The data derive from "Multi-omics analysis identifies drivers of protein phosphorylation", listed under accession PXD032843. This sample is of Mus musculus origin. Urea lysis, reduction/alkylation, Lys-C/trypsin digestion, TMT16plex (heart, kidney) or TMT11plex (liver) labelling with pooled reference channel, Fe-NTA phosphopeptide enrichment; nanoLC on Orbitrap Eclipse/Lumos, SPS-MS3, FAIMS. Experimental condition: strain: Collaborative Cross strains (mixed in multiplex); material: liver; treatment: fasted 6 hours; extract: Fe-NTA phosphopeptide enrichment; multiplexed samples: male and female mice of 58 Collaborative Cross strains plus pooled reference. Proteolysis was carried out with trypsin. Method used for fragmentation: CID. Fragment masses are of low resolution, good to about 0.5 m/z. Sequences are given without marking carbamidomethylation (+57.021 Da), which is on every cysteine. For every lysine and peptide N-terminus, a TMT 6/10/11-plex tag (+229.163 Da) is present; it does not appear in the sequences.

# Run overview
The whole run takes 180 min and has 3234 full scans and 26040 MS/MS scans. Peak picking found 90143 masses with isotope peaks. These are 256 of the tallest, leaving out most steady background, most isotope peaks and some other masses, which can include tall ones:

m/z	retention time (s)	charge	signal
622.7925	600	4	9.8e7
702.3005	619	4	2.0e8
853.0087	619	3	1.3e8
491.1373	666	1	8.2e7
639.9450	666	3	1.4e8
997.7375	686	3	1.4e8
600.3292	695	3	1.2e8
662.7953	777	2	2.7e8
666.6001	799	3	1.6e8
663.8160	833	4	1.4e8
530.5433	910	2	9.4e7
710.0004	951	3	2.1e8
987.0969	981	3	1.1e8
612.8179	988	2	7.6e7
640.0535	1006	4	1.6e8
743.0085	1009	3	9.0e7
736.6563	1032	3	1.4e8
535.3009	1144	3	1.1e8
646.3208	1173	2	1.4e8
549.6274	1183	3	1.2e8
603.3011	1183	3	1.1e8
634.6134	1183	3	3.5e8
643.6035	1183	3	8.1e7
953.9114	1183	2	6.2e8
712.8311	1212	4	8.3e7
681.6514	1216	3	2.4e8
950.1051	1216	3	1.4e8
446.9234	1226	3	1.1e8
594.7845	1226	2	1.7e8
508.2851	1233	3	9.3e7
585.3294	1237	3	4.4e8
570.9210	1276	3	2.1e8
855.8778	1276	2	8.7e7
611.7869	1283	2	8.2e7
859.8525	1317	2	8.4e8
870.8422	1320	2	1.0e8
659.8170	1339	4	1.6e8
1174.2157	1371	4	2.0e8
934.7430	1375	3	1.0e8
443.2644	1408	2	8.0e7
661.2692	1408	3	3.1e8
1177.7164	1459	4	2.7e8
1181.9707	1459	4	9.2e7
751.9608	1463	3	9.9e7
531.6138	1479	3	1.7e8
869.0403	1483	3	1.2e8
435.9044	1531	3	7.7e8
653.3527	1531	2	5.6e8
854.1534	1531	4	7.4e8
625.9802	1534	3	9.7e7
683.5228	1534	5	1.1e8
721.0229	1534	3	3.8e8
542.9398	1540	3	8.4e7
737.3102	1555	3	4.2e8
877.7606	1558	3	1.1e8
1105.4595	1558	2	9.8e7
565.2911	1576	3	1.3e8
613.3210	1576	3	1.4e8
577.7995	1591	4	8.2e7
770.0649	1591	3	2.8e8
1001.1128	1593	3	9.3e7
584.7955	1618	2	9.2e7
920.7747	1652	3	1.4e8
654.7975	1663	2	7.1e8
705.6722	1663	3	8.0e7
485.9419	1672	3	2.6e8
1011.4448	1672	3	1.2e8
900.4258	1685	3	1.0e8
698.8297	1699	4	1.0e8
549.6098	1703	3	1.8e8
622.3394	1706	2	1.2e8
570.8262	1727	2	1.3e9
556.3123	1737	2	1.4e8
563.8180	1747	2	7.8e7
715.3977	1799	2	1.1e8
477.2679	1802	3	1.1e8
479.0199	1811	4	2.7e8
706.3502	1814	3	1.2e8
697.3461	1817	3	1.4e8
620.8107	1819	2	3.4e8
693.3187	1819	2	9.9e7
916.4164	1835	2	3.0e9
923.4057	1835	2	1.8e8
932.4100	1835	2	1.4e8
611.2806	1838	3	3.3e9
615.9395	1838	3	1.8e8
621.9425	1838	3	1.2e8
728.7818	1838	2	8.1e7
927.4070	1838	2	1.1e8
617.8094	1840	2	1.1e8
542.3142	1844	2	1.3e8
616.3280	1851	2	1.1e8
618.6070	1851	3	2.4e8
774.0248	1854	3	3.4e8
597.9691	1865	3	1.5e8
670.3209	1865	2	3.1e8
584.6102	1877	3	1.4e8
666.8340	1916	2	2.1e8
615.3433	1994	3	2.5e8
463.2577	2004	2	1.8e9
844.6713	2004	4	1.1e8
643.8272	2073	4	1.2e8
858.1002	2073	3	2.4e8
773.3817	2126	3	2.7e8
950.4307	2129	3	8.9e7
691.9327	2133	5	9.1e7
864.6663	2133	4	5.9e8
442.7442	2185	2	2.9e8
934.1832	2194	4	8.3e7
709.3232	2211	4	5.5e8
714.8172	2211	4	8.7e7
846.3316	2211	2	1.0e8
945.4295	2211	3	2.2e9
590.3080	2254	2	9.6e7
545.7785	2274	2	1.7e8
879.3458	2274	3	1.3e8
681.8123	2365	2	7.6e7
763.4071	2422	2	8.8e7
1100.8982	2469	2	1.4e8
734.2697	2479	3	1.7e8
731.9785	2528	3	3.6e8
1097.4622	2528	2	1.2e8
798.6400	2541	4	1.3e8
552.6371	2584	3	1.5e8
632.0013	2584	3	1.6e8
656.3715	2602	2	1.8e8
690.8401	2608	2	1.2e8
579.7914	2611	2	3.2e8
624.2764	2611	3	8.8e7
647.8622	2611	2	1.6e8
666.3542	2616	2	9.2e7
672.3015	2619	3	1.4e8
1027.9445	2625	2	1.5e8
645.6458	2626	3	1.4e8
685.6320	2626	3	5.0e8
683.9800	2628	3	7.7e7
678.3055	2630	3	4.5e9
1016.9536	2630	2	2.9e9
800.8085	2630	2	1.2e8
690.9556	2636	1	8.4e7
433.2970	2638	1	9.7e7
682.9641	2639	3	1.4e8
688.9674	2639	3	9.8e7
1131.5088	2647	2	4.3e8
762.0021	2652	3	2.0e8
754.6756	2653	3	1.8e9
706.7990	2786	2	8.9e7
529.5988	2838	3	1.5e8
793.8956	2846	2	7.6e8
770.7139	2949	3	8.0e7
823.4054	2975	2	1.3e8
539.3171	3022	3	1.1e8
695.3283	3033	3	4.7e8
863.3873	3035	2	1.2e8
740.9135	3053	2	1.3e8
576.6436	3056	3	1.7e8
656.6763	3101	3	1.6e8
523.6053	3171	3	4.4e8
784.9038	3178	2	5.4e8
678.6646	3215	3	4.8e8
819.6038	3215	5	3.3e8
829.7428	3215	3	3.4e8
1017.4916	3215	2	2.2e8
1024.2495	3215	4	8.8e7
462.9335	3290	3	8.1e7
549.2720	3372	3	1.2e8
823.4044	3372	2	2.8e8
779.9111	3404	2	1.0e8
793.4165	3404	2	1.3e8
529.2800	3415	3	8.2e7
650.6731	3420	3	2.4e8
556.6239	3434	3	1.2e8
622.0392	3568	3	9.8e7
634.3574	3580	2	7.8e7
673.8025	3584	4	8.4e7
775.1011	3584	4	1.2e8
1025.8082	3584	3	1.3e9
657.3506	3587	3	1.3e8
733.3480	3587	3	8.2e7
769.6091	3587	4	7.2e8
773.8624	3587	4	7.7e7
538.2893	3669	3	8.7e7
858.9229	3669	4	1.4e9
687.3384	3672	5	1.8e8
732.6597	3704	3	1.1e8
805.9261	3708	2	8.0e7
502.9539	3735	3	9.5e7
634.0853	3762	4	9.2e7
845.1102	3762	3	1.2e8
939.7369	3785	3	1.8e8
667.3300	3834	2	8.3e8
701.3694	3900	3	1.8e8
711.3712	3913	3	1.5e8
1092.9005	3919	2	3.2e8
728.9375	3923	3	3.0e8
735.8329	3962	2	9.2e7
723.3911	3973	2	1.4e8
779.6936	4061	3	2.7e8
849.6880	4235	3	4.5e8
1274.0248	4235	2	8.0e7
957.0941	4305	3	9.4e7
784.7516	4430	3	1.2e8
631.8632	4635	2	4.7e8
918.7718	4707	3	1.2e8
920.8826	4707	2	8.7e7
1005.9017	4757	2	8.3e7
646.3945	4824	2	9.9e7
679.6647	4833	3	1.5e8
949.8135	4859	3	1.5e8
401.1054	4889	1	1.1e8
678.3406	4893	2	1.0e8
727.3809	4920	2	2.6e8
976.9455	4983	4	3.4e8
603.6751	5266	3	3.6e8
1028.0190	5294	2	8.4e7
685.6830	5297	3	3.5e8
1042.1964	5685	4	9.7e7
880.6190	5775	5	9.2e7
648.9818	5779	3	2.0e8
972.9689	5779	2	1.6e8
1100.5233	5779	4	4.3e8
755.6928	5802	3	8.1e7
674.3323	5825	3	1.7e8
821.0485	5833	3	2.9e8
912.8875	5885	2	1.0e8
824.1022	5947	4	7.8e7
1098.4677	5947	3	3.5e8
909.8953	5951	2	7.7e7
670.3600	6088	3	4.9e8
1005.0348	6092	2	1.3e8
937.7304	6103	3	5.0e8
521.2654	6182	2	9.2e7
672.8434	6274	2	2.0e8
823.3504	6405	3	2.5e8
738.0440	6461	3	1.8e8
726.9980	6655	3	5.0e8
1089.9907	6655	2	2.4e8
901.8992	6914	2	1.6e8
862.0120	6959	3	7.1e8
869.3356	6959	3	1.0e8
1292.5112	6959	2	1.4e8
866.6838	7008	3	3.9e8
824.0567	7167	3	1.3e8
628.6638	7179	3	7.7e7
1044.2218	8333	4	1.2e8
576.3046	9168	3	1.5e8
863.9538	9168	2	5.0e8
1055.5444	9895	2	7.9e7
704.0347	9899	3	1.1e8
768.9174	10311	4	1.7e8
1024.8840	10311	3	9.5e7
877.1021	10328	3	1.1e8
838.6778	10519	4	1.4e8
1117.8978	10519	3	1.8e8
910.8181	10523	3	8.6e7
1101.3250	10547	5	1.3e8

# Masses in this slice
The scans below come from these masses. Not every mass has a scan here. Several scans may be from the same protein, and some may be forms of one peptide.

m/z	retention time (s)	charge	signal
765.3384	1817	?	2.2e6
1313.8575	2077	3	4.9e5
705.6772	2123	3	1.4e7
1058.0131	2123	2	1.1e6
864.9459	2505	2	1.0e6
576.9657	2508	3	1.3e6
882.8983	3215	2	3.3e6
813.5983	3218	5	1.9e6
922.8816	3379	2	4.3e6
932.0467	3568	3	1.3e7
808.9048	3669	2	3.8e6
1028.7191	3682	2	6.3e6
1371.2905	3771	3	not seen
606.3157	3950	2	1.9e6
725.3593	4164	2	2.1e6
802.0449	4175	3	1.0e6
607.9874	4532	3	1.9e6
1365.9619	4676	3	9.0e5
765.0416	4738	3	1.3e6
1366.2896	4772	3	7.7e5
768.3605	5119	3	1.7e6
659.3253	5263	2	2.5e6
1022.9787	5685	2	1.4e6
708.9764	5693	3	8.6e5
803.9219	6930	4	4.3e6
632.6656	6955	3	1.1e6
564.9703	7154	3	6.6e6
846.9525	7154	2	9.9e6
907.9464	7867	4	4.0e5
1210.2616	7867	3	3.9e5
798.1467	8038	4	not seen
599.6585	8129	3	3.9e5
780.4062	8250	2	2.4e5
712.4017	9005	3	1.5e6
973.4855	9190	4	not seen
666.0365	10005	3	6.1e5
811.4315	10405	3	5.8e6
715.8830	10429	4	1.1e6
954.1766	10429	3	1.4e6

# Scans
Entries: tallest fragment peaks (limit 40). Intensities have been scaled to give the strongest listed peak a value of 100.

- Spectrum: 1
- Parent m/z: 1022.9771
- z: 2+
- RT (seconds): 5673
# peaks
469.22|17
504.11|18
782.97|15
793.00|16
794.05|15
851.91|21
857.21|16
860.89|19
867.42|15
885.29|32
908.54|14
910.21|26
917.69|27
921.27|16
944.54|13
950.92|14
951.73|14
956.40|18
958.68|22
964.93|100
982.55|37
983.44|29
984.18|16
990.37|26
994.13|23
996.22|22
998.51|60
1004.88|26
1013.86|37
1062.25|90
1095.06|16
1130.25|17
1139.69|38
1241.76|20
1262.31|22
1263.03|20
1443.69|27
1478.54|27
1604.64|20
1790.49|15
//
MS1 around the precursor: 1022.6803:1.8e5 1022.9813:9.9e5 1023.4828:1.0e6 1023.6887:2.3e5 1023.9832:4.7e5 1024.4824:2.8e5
Putative peptide: LGS[+79.9663]SESLPCTAEELSR (80%) / LGSS[+79.9663]ESLPCTAEELSR (10%)
Protein: Serine/threonine-protein kinase D2 (Prkd2, Q8BZ03)
Labelled peaks under the best match:
ion	m/z
y9	1062.25
b8-H3PO4	982.55
prec-H2O²⁺	1013.86
b7-H3PO4	885.29
y13	1478.54
b12-H3PO4	1443.69
y11	1262.31
y15²⁺	851.91
y15-H3PO4	1604.64
y4	504.11
b3-H3PO4	469.22
b5	782.97

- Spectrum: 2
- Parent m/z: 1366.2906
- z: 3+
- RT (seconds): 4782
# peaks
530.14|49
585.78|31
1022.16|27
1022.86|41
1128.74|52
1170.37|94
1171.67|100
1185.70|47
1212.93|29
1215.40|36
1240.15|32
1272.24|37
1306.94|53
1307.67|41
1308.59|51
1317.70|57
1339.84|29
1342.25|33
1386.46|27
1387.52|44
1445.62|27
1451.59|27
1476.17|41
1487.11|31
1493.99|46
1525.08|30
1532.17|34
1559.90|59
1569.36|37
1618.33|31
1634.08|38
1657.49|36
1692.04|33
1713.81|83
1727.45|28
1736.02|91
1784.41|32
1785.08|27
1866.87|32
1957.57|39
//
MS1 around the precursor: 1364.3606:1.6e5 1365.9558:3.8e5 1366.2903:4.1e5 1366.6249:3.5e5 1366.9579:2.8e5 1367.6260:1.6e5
Putative peptide: GQN[+0.9840]GEDLS[+79.9663]TGGASPSAEGEPMSESLVQPGHDSEATK with an M+1 precursor (25%) / GQNGEDLSTGGAS[+79.9663]PSAEGEPMSESLVQPGHDSEATK with an M+2 precursor (10%) / GQNGEDLS[+79.9663]TGGASPSAEGEPMSESLVQ[+0.9840]PGHDSEATK with an M+1 precursor (10%)
Protein: Protein HEXIM1 (Hexim1, Q8R409), if the peptide is right
Labelled peaks under the best match:
ion	m/z
b10-H3PO4	1171.67
y23²⁺	1306.94
b11-H2O	1308.59
b3	530.14
b22²⁺	1185.70
y9²⁺	585.78
b13-H3PO4	1386.46

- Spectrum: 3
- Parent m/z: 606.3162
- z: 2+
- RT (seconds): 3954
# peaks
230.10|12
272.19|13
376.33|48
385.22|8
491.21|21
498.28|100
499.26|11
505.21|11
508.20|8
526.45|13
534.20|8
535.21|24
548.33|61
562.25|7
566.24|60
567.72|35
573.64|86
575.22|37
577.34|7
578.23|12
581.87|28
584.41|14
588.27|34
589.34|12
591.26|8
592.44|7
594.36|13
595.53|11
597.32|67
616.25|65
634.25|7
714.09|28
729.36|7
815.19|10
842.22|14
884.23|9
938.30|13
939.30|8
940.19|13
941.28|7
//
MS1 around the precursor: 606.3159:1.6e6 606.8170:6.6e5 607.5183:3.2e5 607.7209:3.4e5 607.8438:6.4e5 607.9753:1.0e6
Putative peptide: S[+79.9663]TTDLLPR (65%) / STT[+79.9663]DLLPR (25%) / ST[+79.9663]TDLLPR (5%)
Protein: Serine/threonine-protein kinase D2 (Prkd2, Q8BZ03)
Labelled peaks under the best match:
ion	m/z
y4	498.28
prec-H2O²⁺	597.32
b4-H3PO4	616.25
b4	714.09
b6-H3PO4	842.22
b6	940.19
y2	272.19
y4 isotope	499.26
y7	815.19
y3	385.22
b5-H3PO4	729.36
b6 isotope	941.28

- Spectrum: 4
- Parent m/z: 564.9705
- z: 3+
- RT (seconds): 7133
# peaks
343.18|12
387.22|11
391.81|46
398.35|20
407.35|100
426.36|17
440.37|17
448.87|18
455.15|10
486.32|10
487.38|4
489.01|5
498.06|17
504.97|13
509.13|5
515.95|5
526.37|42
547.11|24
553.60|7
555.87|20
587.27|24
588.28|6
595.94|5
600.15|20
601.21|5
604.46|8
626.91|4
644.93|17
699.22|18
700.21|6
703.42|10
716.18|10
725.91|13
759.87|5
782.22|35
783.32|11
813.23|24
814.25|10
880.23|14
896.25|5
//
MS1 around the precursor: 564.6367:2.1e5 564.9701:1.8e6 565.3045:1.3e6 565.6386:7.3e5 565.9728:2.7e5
Putative peptide: IPCVT[+79.9663]PETVVIR (99%)
Protein: Ankyrin-1 (Ank1, Q02357)
Labelled peaks:
ion	m/z
y7²⁺	407.35
b5-H3PO4	782.22
y9²⁺	547.11
y7	813.23
y5	587.27
b3	600.15
y8-H3PO4²⁺	448.87
b4	699.22
b6-H3PO4²⁺ or b2	440.37
b9-H2O²⁺	644.93
y8²⁺ or y9-H3PO4²⁺	498.06
b5	880.23
b7-H3PO4²⁺	504.97
b1	343.18
b5-H3PO4 isotope	783.32
y3	387.22
y6	716.18
y4	486.32
b10²⁺	703.42
y7 isotope	814.25
b7²⁺	553.60
b4 isotope	700.21
y5 isotope	588.28
b11²⁺	759.87
b3 isotope	601.21
y8-H3PO4	896.25
y4 isotope	487.38
y11-H3PO4²⁺	626.91

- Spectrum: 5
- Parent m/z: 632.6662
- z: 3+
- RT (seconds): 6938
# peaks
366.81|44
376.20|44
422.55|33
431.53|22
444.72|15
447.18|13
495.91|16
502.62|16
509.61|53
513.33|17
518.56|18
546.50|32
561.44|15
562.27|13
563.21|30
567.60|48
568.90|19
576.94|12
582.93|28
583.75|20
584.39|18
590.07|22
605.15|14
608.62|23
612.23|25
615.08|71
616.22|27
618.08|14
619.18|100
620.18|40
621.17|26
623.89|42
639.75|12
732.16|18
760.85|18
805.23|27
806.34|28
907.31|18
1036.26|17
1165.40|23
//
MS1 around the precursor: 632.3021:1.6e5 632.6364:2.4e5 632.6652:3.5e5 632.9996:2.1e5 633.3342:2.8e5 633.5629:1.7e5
Putative peptide: EGLYITEEIY[+79.9663]K (99%)
Protein: Arginase-1 (Arg1, Q61176)
Labelled peaks:
ion	m/z
y2	619.18
y1	376.20
y3²⁺	366.81
y2 isotope	620.18
y6²⁺	546.50
b8²⁺	582.93
b5	805.23
b7²⁺	518.56
y3	732.16
y5²⁺	495.91
b6-H2O²⁺	444.72
b9²⁺	639.75

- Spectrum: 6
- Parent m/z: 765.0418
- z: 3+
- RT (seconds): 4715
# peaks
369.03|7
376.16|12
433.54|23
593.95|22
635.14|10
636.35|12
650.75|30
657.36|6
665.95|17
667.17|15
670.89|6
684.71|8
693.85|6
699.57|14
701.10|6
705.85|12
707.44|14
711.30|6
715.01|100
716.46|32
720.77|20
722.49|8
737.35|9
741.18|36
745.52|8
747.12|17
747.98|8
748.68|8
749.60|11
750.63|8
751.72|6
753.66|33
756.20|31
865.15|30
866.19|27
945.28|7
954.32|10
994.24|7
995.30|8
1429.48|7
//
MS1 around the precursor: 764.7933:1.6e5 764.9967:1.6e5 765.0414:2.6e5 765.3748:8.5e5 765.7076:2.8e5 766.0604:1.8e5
Putative peptide: RS[+79.9663]FEVEEIEPPNSTPPR (85%)
Protein: Septin-9 (Septin9, Q80UG5)
Labelled peaks:
ion	m/z
b9²⁺	715.01
b8²⁺	650.75
y8²⁺	433.54
b7²⁺	593.95
b9-H3PO4²⁺	665.95
b9-H2O²⁺	705.85
y16²⁺ or b14-H2O²⁺	954.32
y16-H2O²⁺	945.28
y3	369.03

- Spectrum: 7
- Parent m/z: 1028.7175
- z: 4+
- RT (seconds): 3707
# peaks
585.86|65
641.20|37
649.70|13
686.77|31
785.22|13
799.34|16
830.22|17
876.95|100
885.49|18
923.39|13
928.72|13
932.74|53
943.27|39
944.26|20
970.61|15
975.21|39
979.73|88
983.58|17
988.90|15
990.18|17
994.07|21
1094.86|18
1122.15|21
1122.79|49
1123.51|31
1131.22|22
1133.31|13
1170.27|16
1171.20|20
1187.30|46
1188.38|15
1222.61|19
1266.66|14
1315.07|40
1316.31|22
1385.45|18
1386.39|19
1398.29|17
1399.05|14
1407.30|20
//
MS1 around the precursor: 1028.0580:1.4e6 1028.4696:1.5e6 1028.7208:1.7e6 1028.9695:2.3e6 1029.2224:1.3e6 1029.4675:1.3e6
Putative peptide: GQN[+0.9840]GEDLSTGGAS[+79.9663]PSAEGEPM[+15.9949]SESLVQPGHDSEATK (40%) / GQNGEDLSTGGAS[+79.9663]PSAEGEPM[+15.9949]SESLVQPGHDSEATK with an M+1 precursor (30%) / GQNGEDLSTGGASPS[+79.9663]AEGEPM[+15.9949]SESLVQPGHDSEATK with an M+1 precursor (5%) / GQNGEDLS[+79.9663]TGGASPSAEGEPM[+15.9949]SESLVQPGHDSEATK with an M+1 precursor (5%)
Protein: Protein HEXIM1 (Hexim1, Q8R409), if the peptide is right
Labelled peaks under the best match:
ion	m/z
y23³⁺	876.95
y9²⁺	585.86
y24³⁺	932.74
y19²⁺	1122.79
y20²⁺	1187.30
y23²⁺	1315.07
y26³⁺	975.21
y21²⁺	1222.61
y30³⁺	1094.86
y24²⁺	1398.29
y13²⁺	799.34

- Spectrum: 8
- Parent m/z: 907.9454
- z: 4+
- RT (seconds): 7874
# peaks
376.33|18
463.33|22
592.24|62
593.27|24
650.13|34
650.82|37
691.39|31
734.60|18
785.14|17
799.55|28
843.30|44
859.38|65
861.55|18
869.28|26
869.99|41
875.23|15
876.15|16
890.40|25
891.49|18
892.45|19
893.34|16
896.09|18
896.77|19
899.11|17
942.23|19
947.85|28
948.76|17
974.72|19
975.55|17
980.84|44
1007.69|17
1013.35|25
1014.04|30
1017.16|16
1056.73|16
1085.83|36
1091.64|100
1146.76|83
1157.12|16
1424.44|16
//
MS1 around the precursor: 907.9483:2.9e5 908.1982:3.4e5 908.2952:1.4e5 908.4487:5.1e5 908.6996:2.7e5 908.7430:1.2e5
Putative peptide: VITNQYNS[+79.9663]PTGLYSSENISNFNNAVESK (65%) / VITNQYNSPTGLYS[+79.9663]SENISNFNNAVESK (5%) / VITNQYNSPTGLYSSENIS[+79.9663]NFNNAVESK (5%)
Protein: PDZ and LIM domain protein 1 (Pdlim1, O70400), if the peptide is right
Labelled peaks under the best match:
ion	m/z
y3	592.24
y4	691.39
b12²⁺	799.55
y3 isotope	593.27
y2	463.33
y1	376.33
y16-H2O²⁺	1007.69

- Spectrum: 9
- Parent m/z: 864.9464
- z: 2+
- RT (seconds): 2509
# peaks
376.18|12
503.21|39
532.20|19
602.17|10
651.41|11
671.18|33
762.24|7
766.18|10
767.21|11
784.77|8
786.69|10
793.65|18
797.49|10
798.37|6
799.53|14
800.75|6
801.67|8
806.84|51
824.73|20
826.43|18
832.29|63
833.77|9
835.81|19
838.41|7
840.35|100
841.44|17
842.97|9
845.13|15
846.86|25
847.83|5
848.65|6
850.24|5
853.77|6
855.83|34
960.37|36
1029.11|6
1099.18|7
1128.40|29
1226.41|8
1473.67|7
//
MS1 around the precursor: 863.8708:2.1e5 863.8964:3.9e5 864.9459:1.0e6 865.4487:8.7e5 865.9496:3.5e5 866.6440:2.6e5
Putative peptide: SADVS[+79.9663]PTTEGVK (98%)
Protein: Tripartite motif-containing protein 2 (Trim2, Q9ESN6)
Labelled peaks:
ion	m/z
b3	503.21
y7	960.37
prec-H2O²⁺	855.83
b5-H3PO4	671.18
y9-H3PO4	1128.40
y3	532.20
y1	376.18
b4	602.17
y5	762.24

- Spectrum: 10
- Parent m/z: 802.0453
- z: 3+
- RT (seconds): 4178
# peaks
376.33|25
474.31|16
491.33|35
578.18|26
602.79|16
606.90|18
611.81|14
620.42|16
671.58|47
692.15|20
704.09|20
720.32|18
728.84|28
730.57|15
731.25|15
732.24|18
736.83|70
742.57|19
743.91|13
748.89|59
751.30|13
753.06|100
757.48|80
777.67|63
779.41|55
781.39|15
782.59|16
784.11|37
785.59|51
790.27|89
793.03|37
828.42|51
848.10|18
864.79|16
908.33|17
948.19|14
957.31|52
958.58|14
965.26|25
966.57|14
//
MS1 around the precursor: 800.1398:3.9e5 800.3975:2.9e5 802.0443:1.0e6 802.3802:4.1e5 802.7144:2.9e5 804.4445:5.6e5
Putative peptide: LEEALS[+79.9663]TEGAEDTGNSDK (60%) / LEEALST[+79.9663]EGAEDTGNSDK (25%)
Protein: Protein phosphatase 1G (Ppm1g, Q61074)
Labelled peaks under the best match:
ion	m/z
b12²⁺	777.67
b13-H3PO4²⁺	779.41
b16²⁺	957.31
b5	785.59
b13²⁺	828.42
b11-H3PO4²⁺	671.58
y2	491.33
b12-H3PO4²⁺	728.84
y3	578.18
y7	965.26
y1	376.33
y4	692.15
y5-NH3	732.24
b14-H2O²⁺	848.10
b10-H3PO4²⁺	606.90
b11²⁺	720.32
b16-H3PO4²⁺	908.33
b15-H3PO4²⁺	864.79
b9²⁺	620.42
y5-H2O	731.25
y10²⁺	611.81

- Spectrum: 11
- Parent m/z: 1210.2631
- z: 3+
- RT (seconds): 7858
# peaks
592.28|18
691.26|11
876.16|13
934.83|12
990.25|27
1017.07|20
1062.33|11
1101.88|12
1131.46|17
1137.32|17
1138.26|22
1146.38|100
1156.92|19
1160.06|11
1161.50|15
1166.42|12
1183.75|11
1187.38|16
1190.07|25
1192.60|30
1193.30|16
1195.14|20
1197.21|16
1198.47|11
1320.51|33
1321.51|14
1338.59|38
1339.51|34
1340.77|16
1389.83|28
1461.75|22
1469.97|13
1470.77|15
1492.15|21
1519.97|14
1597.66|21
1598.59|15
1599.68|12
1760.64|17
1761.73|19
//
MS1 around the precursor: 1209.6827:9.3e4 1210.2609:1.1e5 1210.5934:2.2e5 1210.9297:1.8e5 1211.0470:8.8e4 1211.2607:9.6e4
Putative peptide: VITNQYNS[+79.9663]PTGLYSSENISNFNNAVESK (75%) / VITNQYNSPT[+79.9663]GLYSSENISNFNNAVESK (5%)
Protein: PDZ and LIM domain protein 1 (Pdlim1, O70400), if the peptide is right
Labelled peaks under the best match:
ion	m/z
b18²⁺	1146.38
y10	1338.59
y10 isotope	1339.51
b21²⁺	1320.51
y7	990.25
b12	1597.66
b13 isotope	1761.73
y3	592.28
b13	1760.64
b8-H3PO4	1131.46
b12 isotope	1598.59
b24²⁺ or b25-H3PO4²⁺	1469.97
y6	876.16
y18²⁺	1101.88
y15²⁺	934.83
b7	1062.33
y4	691.26

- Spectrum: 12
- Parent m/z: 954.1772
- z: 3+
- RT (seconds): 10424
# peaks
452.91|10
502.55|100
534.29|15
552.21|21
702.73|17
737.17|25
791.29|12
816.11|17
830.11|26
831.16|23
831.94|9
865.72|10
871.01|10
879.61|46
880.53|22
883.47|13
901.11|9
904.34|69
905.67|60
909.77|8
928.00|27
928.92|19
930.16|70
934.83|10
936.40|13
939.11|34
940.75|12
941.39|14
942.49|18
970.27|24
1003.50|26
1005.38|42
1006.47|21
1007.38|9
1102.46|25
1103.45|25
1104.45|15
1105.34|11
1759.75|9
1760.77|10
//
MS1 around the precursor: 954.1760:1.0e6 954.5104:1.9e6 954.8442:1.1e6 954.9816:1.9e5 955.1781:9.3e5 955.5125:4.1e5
Putative peptide: GKFPDVPGFS[+79.9663]WVTPCISAK (98%)
Protein: Arginase-1 (Arg1, Q61176)
Labelled peaks:
ion	m/z
b5²⁺	502.55
b13-H3PO4²⁺	930.16
y6	904.34
b12-H3PO4²⁺ or y13²⁺	879.61
y7	1005.38
b11-H3PO4²⁺	830.11
b5	1003.50
b10-H3PO4²⁺	737.17
b6	1102.46
y7 isotope	1006.47
b6²⁺	552.21
b9²⁺	702.73
y8	1104.45
y3	534.29
b3	791.29
y8 isotope	1105.34
y13-H2O²⁺	871.01
y6²⁺	452.91
y14-H3PO4 isotope	1760.77
y14-H3PO4	1759.75

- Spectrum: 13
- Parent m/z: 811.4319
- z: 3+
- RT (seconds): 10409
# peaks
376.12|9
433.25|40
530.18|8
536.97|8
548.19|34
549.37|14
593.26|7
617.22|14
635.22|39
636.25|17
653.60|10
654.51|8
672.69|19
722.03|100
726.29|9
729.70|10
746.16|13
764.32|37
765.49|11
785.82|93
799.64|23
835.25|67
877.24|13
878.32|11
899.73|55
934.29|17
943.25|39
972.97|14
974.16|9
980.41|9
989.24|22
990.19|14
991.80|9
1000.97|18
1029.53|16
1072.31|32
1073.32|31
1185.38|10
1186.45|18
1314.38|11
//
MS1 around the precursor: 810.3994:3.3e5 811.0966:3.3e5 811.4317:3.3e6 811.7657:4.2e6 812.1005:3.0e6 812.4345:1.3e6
Putative peptide: QSTS[+79.9663]FLVLQEILESDGK (45%) / QS[+79.9663]TSFLVLQEILESDGK (30%) / QST[+79.9663]SFLVLQEILESDGK (20%)
Protein: PDZ and LIM domain protein 1 (Pdlim1, O70400)
Labelled peaks under the best match:
ion	m/z
b10²⁺	722.03
b12-H3PO4²⁺	785.82
b12²⁺	835.25
b13²⁺	899.73
y2	433.25
y4	635.22
b14²⁺	943.25
y5	764.32
y3	548.19
b7	1072.31
b10-H3PO4²⁺	672.69
b15²⁺	1000.97
y4 isotope	636.25
y4-H2O	617.22
y3 isotope	549.37
y6	877.24
y5-H2O	746.16
y5 isotope	765.49
b8	1185.38
y1	376.12
b16-H3PO4²⁺	980.41
y3-H2O	530.18
b7²⁺	536.97
b8²⁺	593.26

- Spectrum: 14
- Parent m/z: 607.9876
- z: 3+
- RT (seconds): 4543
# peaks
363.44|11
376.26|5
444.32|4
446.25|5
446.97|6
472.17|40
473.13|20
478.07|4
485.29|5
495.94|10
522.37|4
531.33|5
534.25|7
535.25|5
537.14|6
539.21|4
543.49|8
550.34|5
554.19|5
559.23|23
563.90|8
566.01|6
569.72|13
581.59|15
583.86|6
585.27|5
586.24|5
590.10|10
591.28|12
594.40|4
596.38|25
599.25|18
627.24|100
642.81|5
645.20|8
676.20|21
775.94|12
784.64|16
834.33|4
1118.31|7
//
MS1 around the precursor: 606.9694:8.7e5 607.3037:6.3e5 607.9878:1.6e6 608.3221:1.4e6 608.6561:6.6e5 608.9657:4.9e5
Putative peptide: LEPRPS[+79.9663]VAEVPYR (98%)
Protein: Septin-9 (Septin9, Q80UG5)
Labelled peaks:
ion	m/z
y10²⁺	627.24
b2	472.17
y11²⁺	676.20
b4²⁺	363.44
b7-H3PO4²⁺	495.94
y4	534.25
b8-H3PO4²⁺	531.33
b6-H3PO4²⁺	446.25
a2	444.32

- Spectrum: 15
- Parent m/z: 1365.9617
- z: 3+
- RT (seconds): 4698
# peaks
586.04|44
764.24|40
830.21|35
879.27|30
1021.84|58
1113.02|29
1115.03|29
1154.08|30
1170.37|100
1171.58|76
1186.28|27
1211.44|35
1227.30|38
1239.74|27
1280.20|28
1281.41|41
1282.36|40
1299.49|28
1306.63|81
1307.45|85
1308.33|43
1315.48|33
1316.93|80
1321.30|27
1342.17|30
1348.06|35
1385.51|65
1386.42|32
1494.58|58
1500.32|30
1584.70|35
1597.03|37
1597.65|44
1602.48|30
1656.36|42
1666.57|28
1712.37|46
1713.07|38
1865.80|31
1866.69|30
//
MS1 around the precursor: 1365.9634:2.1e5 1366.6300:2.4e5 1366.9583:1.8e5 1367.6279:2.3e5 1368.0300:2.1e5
Putative peptide: GQNGEDLSTGGAS[+79.9663]PSAEGEPMSESLVQPGHDSEATK with an M+1 precursor (65%) / GQNGEDLS[+79.9663]TGGASPSAEGEPMSESLVQPGHDSEATK with an M+1 precursor (10%)
Protein: Protein HEXIM1 (Hexim1, Q8R409), if the peptide is right
Labelled peaks under the best match:
ion	m/z
y23²⁺	1306.63
b13-H3PO4	1385.51
b4 or y9²⁺	586.04
y13	1597.65
y5	764.24
b6	830.21
b13-H3PO4 isotope	1386.42
y6	879.27
y19²⁺	1115.03
b12-NH3	1299.49
b31²⁺	1666.57

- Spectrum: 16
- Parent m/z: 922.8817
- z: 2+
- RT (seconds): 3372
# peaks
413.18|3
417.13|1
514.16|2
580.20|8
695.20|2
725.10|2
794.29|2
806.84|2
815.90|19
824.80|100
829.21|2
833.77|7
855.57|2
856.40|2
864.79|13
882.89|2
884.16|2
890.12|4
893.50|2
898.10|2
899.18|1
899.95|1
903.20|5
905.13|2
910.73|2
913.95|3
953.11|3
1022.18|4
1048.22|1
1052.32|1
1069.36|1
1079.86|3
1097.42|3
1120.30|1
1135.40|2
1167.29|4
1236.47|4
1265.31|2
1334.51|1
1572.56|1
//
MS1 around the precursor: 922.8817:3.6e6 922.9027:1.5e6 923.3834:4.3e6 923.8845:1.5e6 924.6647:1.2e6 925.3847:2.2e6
Putative peptide: NS[+79.9663]TLS[+79.9663]EEDYIER (95%)
Protein: BCL2/adenovirus E1B 19 kDa protein-interacting protein 3 (Bnip3, O55003)
Labelled peaks:
ion	m/z
y4	580.20
b8-H3PO4	1167.29
y8-H3PO4	1022.18
y10-H3PO4	1236.47
prec-H2O²⁺	913.95
b2-H3PO4	413.18
y7	953.11
b5-H3PO4	794.29
b3-H3PO4	514.16
y9-H3PO4	1135.40
y5	695.20
b8	1265.31
b11-H3PO4	1572.56
y3	417.13
b7-H3PO4	1052.32

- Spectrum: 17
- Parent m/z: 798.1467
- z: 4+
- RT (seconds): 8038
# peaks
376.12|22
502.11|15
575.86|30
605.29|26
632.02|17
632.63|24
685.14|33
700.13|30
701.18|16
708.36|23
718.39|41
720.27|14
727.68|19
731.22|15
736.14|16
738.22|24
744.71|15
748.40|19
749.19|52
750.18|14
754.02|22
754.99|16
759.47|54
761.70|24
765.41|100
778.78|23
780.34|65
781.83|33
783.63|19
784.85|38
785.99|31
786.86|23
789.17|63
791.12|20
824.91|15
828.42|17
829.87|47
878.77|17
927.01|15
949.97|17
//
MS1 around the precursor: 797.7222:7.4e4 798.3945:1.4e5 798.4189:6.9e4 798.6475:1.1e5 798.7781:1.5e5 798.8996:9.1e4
Putative peptide: TGNAYLTAELST[+79.9663]PDGSVADGEILDNK (45%) / TGNAYLTAELS[+79.9663]TPDGSVADGEILDNK (25%) / TGNAYLTAELSTPDGS[+79.9663]VADGEILDNK (10%) / TGNAYLT[+79.9663]AELSTPDGSVADGEILDNK (5%)
Protein: Tripartite motif-containing protein 2 (Trim2, Q9ESN6)
Labelled peaks under the best match:
ion	m/z
y14²⁺	829.87
y4	718.39
y13²⁺	781.83
y3	605.29
a5	708.36
y1	376.12
b5	736.14
b3	502.11

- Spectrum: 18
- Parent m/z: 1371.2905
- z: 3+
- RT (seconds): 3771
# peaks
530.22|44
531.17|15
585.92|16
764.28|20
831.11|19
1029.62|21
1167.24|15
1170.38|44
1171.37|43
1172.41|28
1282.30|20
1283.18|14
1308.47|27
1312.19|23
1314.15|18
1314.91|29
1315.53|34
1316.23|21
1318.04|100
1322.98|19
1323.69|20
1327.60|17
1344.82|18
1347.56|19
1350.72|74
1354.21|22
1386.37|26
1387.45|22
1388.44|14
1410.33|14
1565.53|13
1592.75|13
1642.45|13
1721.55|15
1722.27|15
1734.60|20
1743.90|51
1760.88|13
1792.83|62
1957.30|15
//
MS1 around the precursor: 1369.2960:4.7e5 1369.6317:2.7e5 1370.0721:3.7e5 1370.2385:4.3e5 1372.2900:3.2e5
Putative peptide: GQN[+0.9840]GEDLSTGGAS[+79.9663]PSAEGEPM[+15.9949]SESLVQPGHDSEATK (50%) / GQNGEDLSTGGAS[+79.9663]PSAEGEPM[+15.9949]SESLVQPGHDSEATK with an M+1 precursor (5%)
Protein: Protein HEXIM1 (Hexim1, Q8R409), if the peptide is right
Labelled peaks under the best match:
ion	m/z
y9	1170.38
b3	530.22
y23²⁺	1314.91
b13-H3PO4	1386.37
b13-H3PO4 isotope	1387.45
y17²⁺	1029.62
y5	764.28
b6	831.11
y9²⁺	585.92
b16-H2O	1721.55
b3 isotope	531.17

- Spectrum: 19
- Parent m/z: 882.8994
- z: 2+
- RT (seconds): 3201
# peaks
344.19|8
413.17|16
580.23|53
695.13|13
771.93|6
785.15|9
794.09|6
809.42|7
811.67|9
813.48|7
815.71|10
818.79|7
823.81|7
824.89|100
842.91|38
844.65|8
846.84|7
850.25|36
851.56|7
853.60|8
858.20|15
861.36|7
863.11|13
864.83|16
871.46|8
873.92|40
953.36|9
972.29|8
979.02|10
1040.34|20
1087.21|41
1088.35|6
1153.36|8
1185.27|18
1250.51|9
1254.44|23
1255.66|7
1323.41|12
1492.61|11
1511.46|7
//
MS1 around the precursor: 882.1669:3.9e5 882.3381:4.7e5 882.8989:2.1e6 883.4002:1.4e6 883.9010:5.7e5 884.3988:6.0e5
Relative to scan 16, the neutral mass is about 79.96 Da lighter. Shared peaks include that scan's y4, y5 and y7. Moved by the same mass: that scan's b8 to 1185.27.
Putative peptide: NS[+79.9663]TLSEEDYIER (90%) / NST[+79.9663]LSEEDYIER (10%)
Protein: BCL2/adenovirus E1B 19 kDa protein-interacting protein 3 (Bnip3, O55003)
Labelled peaks under the best match:
ion	m/z
y4	580.23
prec-H2O²⁺	873.92
y10	1254.44
y8	1040.34
b8	1185.27
b2-H3PO4	413.17
y5	695.13
y11-H3PO4	1323.41
b11-H3PO4	1492.61
b9-H3PO4	1250.51
y7	953.36
b7-H3PO4	972.29
b1	344.19
y9	1153.36

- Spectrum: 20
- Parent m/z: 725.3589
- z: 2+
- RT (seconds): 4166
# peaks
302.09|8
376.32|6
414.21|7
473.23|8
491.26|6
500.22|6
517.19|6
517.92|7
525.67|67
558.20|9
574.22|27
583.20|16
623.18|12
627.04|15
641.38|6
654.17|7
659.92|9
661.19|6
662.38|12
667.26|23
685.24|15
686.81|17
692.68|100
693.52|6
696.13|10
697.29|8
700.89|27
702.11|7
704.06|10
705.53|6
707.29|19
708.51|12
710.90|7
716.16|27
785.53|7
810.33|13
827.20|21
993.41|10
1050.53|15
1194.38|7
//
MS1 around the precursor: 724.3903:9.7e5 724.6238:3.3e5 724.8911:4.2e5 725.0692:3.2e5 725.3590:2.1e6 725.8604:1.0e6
Putative peptide: EAQLRPGS[+79.9663]PW (99%)
Protein: Trafficking protein, kinesin binding 1 (Trak1, A0A1B0GRP1)
Labelled peaks:
ion	m/z
b8-H3PO4²⁺	525.67
b9-H3PO4²⁺	574.22
prec-H2O²⁺	716.16
b5	827.20
b8-H3PO4	1050.53
b5-NH3	810.33
y5	623.18
y9-H3PO4	993.41
b3	558.20
y2	302.09
b4-NH3	654.17
b5²⁺	414.21
b7²⁺	491.26

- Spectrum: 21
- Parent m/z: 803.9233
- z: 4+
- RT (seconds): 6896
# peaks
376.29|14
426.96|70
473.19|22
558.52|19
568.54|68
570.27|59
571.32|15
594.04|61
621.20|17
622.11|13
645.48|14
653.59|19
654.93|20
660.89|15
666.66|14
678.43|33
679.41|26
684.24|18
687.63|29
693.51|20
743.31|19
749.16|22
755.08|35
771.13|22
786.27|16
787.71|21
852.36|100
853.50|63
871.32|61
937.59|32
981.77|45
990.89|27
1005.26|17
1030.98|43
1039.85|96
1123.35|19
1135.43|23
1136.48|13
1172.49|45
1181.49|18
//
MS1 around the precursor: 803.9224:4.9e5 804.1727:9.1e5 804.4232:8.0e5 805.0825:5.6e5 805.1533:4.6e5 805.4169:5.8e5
Putative peptide: YDIPATAATATS[+79.9663]PTPNPVPSVPANPPK (35%) / YDIPAT[+79.9663]AATATSPTPNPVPSVPANPPK (25%) / YDIPATAAT[+79.9663]ATSPTPNPVPSVPANPPK (15%) / YDIPATAATATSPT[+79.9663]PNPVPSVPANPPK (10%)
Protein: Host cell factor 1 (Hcfc1, Q61191)
Labelled peaks under the best match:
ion	m/z
y6	852.36
b18²⁺	1039.85
y6 isotope	853.50
y15²⁺	871.32
y3	570.27
b18-H3PO4²⁺	990.89
y9	1135.43
y2	473.19
b21²⁺	1181.49
y4	684.24
y17²⁺	1005.26
b3	621.20
y3 isotope	571.32
y1	376.29
y9 isotope	1136.48

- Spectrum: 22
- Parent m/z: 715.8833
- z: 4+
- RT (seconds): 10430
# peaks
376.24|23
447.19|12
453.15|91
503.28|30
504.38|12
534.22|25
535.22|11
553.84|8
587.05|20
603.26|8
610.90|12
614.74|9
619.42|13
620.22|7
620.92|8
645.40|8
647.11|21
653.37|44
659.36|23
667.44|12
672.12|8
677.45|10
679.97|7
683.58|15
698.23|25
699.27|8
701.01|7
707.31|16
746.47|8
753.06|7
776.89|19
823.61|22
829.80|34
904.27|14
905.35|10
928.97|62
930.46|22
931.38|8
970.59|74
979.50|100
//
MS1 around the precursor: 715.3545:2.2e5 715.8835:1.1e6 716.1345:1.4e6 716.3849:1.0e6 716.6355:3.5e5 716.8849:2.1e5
The same neutral mass as scan 12, in a different charge state and at about the same time. The peaks in common include scan 12's y3, y6 and y6²⁺.
Putative peptide: GKFPDVPGFS[+79.9663]WVTPCISAK (90%) / GKFPDVPGFSWVT[+79.9663]PCISAK (10%)
Protein: Arginase-1 (Arg1, Q61176)
Labelled peaks under the best match:
ion	m/z
b13²⁺	979.50
y6²⁺	453.15
b12²⁺	928.97
b11-H3PO4²⁺	829.80
y7²⁺	503.28
y3	534.22
y1	376.24
y4	647.11
b10-H2O²⁺	776.89
y6	904.27
y2	447.19
y3 isotope	535.22
y6 isotope	905.35

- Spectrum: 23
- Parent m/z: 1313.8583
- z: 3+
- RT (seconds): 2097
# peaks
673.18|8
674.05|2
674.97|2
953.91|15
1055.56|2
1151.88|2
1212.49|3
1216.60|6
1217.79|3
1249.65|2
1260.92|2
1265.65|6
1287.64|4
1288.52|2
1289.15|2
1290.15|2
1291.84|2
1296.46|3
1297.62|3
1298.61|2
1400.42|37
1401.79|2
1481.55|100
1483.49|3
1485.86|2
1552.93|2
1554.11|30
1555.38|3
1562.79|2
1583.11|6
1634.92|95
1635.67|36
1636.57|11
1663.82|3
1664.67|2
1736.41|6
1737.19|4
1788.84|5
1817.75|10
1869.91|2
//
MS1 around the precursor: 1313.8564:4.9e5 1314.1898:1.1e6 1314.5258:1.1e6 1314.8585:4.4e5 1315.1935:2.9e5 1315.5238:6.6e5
Putative peptide: no peptide assigned

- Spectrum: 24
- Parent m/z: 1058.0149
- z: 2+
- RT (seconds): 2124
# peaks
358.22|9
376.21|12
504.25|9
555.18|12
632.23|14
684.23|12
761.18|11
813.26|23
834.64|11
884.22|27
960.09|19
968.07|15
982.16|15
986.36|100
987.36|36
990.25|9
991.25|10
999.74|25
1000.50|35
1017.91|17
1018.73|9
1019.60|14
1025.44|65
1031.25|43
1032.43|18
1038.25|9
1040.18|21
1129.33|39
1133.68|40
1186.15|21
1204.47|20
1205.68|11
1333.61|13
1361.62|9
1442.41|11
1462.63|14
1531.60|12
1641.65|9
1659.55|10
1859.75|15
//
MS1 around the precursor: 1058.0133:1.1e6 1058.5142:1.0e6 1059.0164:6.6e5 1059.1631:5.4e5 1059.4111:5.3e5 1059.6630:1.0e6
Putative peptide: QQS[+79.9663]EEAFPQEQQK (99%)
Protein: D-glucuronyl C5-epimerase (Glce, Q9EPS3)
Labelled peaks:
ion	m/z
y6	986.36
b7-H3PO4	1031.25
y7	1133.68
b7	1129.33
y6 isotope	987.36
b6-H3PO4	884.22
b5-H3PO4	813.26
y8	1204.47
b7-H3PO4 isotope	1032.43
b6	982.16
y3	632.23
y10	1462.63
y9	1333.61
y1	376.21
b3-H3PO4	555.18
b4-H3PO4	684.23
y11-H3PO4	1531.60
y4	761.18
y12-H3PO4	1659.55
y2	504.25
b1 or y1-H2O	358.22
b12-H3PO4	1641.65

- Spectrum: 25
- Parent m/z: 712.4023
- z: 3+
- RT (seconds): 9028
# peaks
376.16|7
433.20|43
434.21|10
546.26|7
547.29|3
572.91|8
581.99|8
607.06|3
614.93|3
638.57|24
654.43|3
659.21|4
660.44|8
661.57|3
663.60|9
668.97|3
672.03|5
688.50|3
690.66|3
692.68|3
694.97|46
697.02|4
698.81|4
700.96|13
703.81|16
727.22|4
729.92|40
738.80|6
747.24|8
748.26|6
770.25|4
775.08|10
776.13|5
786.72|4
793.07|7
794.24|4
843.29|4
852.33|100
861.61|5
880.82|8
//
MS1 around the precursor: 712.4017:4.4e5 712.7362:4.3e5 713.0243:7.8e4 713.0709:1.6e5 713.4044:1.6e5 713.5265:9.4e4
Putative peptide: S[+79.9663]PISVPGGSALISNLGK (60%) / SPIS[+79.9663]VPGGSALISNLGK (20%) / SPISVPGGS[+79.9663]ALISNLGK (10%)
Protein: Host cell factor 1 (Hcfc1, Q61191)
Labelled peaks under the best match:
ion	m/z
b15²⁺	852.33
b12²⁺	694.97
y2	433.20
b11²⁺	638.57
y2 isotope	434.21
y12-NH3²⁺	663.60
b10²⁺	581.99
y4	660.44
y5	747.24
y1	376.16
y12²⁺	672.03
b3	607.06
y4 isotope	661.57

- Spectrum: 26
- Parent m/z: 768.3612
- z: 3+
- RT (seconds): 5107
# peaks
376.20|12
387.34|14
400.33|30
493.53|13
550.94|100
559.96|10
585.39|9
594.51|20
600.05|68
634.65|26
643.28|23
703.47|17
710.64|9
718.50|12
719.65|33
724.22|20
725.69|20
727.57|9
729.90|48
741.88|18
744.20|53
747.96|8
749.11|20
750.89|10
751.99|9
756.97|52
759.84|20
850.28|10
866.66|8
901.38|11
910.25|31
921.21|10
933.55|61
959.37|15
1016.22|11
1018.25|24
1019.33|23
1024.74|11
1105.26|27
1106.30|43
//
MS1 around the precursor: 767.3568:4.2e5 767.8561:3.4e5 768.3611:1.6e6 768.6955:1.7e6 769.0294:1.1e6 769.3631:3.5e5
Putative peptide: ETRNS[+79.9663]WDSPAFSNDVIR (75%) / ET[+79.9663]RNSWDSPAFSNDVIR (20%)
Protein: IQ motif and SEC7 domain-containing protein 1 (Iqsec1, Q8R0S2)
Labelled peaks under the best match:
ion	m/z
b7-H3PO4²⁺	550.94
b7²⁺	600.05
b14-H3PO4²⁺	910.25
b5-H3PO4²⁺	400.33
y9	1018.25
b8-H3PO4²⁺	594.51
y6	703.47
b15-H3PO4²⁺ or b14²⁺	959.37
y3	387.34
b6-H3PO4²⁺	493.53
b16-H3PO4²⁺	1016.22
b13²⁺	901.38
y7	850.28
y8	921.21
b10²⁺	727.57

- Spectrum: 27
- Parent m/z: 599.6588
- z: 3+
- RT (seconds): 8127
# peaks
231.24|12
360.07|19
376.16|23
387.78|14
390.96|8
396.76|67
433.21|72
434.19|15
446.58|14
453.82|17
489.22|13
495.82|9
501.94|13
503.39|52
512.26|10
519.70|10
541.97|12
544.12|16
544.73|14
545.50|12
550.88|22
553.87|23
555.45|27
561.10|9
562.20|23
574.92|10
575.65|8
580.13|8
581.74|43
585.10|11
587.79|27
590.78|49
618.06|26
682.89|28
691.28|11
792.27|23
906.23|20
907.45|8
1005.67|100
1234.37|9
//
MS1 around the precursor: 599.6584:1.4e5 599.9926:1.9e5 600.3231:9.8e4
Putative peptide: IWS[+79.9663]PLVTEEGK (99%)
Protein: PDZ and LIM domain protein 1 (Pdlim1, O70400)
Labelled peaks:
ion	m/z
y2	433.21
y5²⁺	396.76
b6²⁺	503.39
b9²⁺	682.89
b8²⁺	618.06
y3	562.20
b7²⁺	553.87
y5	792.27
y1	376.16
b5	906.23
b5²⁺	453.82
y2 isotope	434.19
b7-H2O²⁺	544.73
y5-H2O²⁺	387.78
y6²⁺	446.58
y4	691.28

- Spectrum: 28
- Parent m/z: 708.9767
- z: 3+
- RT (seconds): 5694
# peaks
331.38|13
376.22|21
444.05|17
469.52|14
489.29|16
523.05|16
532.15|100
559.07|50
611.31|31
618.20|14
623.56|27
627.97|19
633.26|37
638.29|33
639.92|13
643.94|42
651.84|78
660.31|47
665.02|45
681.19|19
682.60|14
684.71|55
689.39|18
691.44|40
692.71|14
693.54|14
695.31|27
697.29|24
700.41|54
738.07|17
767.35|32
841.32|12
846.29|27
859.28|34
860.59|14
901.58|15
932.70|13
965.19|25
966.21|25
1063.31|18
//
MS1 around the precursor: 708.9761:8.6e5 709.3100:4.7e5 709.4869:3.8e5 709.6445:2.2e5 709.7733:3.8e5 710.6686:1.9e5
Putative peptide: LGS[+79.9663]SES[+79.9663]LPCTAEELSR (25%) / LGS[+79.9663]S[+79.9663]ESLPCTAEELSR (20%) / LGSS[+79.9663]ES[+79.9663]LPCTAEELSR (20%) / LGSSES[+79.9663]LPCTAEELS[+79.9663]R (5%)
Protein: Serine/threonine-protein kinase D2 (Prkd2, Q8BZ03), if the peptide is right
Labelled peaks under the best match:
ion	m/z
b9-H2O²⁺	651.84
y5	633.26
y8	965.19
b7	1063.31
b14²⁺	932.70

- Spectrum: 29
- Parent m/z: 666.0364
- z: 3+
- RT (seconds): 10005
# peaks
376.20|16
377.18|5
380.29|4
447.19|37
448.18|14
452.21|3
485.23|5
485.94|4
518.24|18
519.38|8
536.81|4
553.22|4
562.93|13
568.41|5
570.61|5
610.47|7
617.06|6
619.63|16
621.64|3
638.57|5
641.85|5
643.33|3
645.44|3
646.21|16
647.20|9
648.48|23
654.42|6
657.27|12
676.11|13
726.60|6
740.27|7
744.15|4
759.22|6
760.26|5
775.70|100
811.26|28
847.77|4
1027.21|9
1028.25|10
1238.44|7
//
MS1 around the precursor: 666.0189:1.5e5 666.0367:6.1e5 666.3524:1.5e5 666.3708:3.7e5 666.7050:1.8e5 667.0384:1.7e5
Putative peptide: SFS[+79.9663]LPADPILQAAK (85%) / S[+79.9663]FSLPADPILQAAK (10%)
Protein: Protein phosphatase 1 regulatory subunit 3G (Ppp1r3g, Q9CW07)
Labelled peaks under the best match:
ion	m/z
b12²⁺	775.70
y2	447.19
b13²⁺	811.26
y3	518.24
b9²⁺	619.63
y1	376.20
y4 or b4-H3PO4	646.21
y2 isotope	448.18
b10²⁺	676.11
b8²⁺	562.93
b7	1027.21
y3 isotope	519.38
b12-H3PO4²⁺	726.60
y5	759.22
y1 isotope	377.18
y7²⁺	485.23
b4	744.15
y5²⁺	380.29

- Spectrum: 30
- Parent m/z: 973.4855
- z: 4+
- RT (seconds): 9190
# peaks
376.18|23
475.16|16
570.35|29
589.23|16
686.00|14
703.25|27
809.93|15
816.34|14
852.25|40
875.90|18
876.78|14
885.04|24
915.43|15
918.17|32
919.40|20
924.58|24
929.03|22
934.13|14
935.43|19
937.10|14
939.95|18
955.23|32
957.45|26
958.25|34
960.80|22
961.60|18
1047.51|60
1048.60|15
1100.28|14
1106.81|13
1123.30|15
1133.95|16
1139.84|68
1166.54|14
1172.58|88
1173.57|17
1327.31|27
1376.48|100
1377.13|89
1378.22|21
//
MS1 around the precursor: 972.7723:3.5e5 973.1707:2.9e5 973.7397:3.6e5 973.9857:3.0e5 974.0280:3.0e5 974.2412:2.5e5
Putative peptide: TELVESEQGS[+79.9663]PNVHNYPDM[+15.9949]EAVPLLLNNVK (65%) / TELVES[+79.9663]EQGSPNVHNYPDM[+15.9949]EAVPLLLNNVK (15%) / TELVESEQGSPNVHNY[+79.9663]PDM[+15.9949]EAVPLLLNNVK (5%) / T[+79.9663]ELVESEQGSPNVHNYPDM[+15.9949]EAVPLLLNNVK (5%)
Protein: Krueppel-like factor 12 (Klf12, O35738)
Labelled peaks under the best match:
ion	m/z
b22²⁺ or b23-H3PO4²⁺	1376.48
y8	1139.84
b16²⁺	1047.51
y8²⁺	570.35
y4	703.25
b21²⁺	1327.31
y1	376.18
y3	589.23
y2	475.16
y5	816.34
y17²⁺ or y27³⁺	1106.81

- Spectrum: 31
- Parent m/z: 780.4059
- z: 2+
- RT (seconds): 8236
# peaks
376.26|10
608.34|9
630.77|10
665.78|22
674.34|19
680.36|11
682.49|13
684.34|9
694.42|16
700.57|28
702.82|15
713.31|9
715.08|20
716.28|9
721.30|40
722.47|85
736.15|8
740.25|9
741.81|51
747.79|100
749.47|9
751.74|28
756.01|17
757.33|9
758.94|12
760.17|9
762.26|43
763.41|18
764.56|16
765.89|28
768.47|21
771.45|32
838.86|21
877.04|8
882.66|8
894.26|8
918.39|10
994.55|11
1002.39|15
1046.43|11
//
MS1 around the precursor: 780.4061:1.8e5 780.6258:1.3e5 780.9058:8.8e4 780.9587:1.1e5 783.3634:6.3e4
Putative peptide: QHLLPDLSS[+79.9663]QL (55%) / QHLLPDLS[+79.9663]SQL (45%)
Protein: Bile acid-CoA:amino acid N-acyltransferase (Baat, Q91X34)
Labelled peaks under the best match:
ion	m/z
y6	741.81
b4	721.30
prec-H2O²⁺	771.45
b10-H3PO4²⁺	665.78
b7	1046.43
b3	608.34

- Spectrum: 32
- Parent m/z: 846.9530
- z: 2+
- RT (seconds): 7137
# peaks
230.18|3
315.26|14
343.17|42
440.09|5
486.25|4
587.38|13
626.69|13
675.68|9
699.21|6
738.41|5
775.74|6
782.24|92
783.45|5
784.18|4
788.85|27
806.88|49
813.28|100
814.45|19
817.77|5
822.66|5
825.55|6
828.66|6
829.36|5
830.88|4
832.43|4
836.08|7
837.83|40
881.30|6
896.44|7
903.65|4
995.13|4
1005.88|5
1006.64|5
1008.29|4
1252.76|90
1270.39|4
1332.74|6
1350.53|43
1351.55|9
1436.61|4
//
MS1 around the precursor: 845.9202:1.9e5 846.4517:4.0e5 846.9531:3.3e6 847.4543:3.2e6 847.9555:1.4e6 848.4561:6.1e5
Same neutral mass as scan 4, in a different charge state and at about the same time. Recurring here: that scan's b1, y4, y5 and y7.
Putative peptide: IPCVT[+79.9663]PETVVIR (99%)
Protein: Ankyrin-1 (Ank1, Q02357)
Labelled peaks:
ion	m/z
y7	813.28
b5-H3PO4	782.24
y11-H3PO4	1252.76
y11	1350.53
b1	343.17
prec-H2O²⁺	837.83
y7 isotope	814.45
a1	315.26
y5	587.38
y11-H3PO4²⁺	626.69
y11²⁺	675.68
y11 isotope	1351.55
y8-H3PO4	896.44
b2	440.09
b7-H3PO4	1008.29
y4	486.25

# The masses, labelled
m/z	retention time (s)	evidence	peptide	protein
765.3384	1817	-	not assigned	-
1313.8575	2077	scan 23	not assigned	-
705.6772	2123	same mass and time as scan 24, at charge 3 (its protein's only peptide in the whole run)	QQS[+79.9663]EEAFPQEQQK	Glce (rests on one peptide)
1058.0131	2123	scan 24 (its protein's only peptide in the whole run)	QQS[+79.9663]EEAFPQEQQK	Glce (rests on one peptide)
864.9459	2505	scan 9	SADVS[+79.9663]PTTEGVK	Trim2
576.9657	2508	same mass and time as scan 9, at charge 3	SADVS[+79.9663]PTTEGVK	Trim2
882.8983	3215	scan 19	NS[+79.9663]TLSEEDYIER (site uncertain)	Bnip3
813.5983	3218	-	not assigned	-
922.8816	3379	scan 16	NS[+79.9663]TLS[+79.9663]EEDYIER	Bnip3
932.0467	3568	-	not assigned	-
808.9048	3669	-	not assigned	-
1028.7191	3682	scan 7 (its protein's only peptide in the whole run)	GQN[+0.9840]GEDLSTGGAS[+79.9663]PSAEGEPM[+15.9949]SESLVQPGHDSEATK (only a guess)	Hexim1, if the peptide is right (rests on one peptide)
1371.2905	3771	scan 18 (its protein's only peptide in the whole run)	GQN[+0.9840]GEDLSTGGAS[+79.9663]PSAEGEPM[+15.9949]SESLVQPGHDSEATK (only a guess)	Hexim1, if the peptide is right (rests on one peptide)
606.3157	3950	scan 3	S[+79.9663]TTDLLPR (site uncertain)	Prkd2
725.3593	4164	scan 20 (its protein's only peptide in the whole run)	EAQLRPGS[+79.9663]PW	Trak1 (rests on one peptide)
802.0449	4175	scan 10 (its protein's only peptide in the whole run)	LEEALS[+79.9663]TEGAEDTGNSDK (site uncertain)	Ppm1g (rests on one peptide)
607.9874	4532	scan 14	LEPRPS[+79.9663]VAEVPYR	Septin9
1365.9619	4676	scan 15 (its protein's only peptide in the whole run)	GQNGEDLSTGGAS[+79.9663]PSAEGEPMSESLVQPGHDSEATK with an M+1 precursor (uncertain)	Hexim1, if the peptide is right (rests on one peptide)
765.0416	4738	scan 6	RS[+79.9663]FEVEEIEPPNSTPPR	Septin9
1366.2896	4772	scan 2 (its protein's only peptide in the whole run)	GQN[+0.9840]GEDLS[+79.9663]TGGASPSAEGEPMSESLVQPGHDSEATK with an M+1 precursor (only a guess)	Hexim1, if the peptide is right (rests on one peptide)
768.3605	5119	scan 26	ETRNS[+79.9663]WDSPAFSNDVIR (site uncertain)	Iqsec1
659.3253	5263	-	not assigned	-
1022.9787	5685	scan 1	LGS[+79.9663]SESLPCTAEELSR (site uncertain)	Prkd2
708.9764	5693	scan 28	LGS[+79.9663]SES[+79.9663]LPCTAEELSR (only a guess)	Prkd2, if the peptide is right
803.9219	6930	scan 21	YDIPATAATATS[+79.9663]PTPNPVPSVPANPPK (site uncertain)	Hcfc1
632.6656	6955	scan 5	EGLYITEEIY[+79.9663]K	Arg1
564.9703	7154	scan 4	IPCVT[+79.9663]PETVVIR	Ank1
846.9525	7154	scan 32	IPCVT[+79.9663]PETVVIR	Ank1
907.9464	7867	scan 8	VITNQYNS[+79.9663]PTGLYSSENISNFNNAVESK (uncertain)	Pdlim1, if the peptide is right
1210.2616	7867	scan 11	VITNQYNS[+79.9663]PTGLYSSENISNFNNAVESK (uncertain)	Pdlim1, if the peptide is right
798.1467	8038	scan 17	TGNAYLTAELST[+79.9663]PDGSVADGEILDNK (site uncertain)	Trim2
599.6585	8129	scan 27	IWS[+79.9663]PLVTEEGK	Pdlim1
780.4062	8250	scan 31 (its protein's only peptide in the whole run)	QHLLPDLSS[+79.9663]QL (site uncertain)	Baat (rests on one peptide)
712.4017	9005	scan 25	S[+79.9663]PISVPGGSALISNLGK (site uncertain)	Hcfc1
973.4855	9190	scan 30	TELVESEQGS[+79.9663]PNVHNYPDM[+15.9949]EAVPLLLNNVK (site uncertain)	Klf12
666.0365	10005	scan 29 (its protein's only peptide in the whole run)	SFS[+79.9663]LPADPILQAAK (site uncertain)	Ppp1r3g (rests on one peptide)
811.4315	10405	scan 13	QSTS[+79.9663]FLVLQEILESDGK (site uncertain)	Pdlim1
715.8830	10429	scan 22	GKFPDVPGFS[+79.9663]WVTPCISAK (site uncertain)	Arg1
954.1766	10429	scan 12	GKFPDVPGFS[+79.9663]WVTPCISAK	Arg1

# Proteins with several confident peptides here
- Scans 1 and 3: 2 peptides of Serine/threonine-protein kinase D2 (Prkd2, Q8BZ03). These scans cover residues 209-232 of its 875 residues. Scan 28 may belong here too.
- Scans 5, 12 and 22: 2 peptides of Arginase-1 (Arg1, Q61176). These scans cover residues 154-172 and 256-266 of its 323 residues.
- Scans 6 and 14: 2 peptides of Septin-9 (Septin9, Q80UG5). These scans cover residues 29-45 and 223-235 of its 583 residues.
- Scans 9 and 17: 2 peptides of Tripartite motif-containing protein 2 (Trim2, Q9ESN6). These scans cover residues 360-385 and 424-435 of its 744 residues.
- Scans 13 and 27: 2 peptides of PDZ and LIM domain protein 1 (Pdlim1, O70400). These scans cover residues 88-98 and 210-226 of its 327 residues. Scans 8 and 11 may belong here too.
- Scans 21 and 25: 2 peptides of Host cell factor 1 (Hcfc1, Q61191). These scans cover residues 400-426 and 666-682 of its 2045 residues.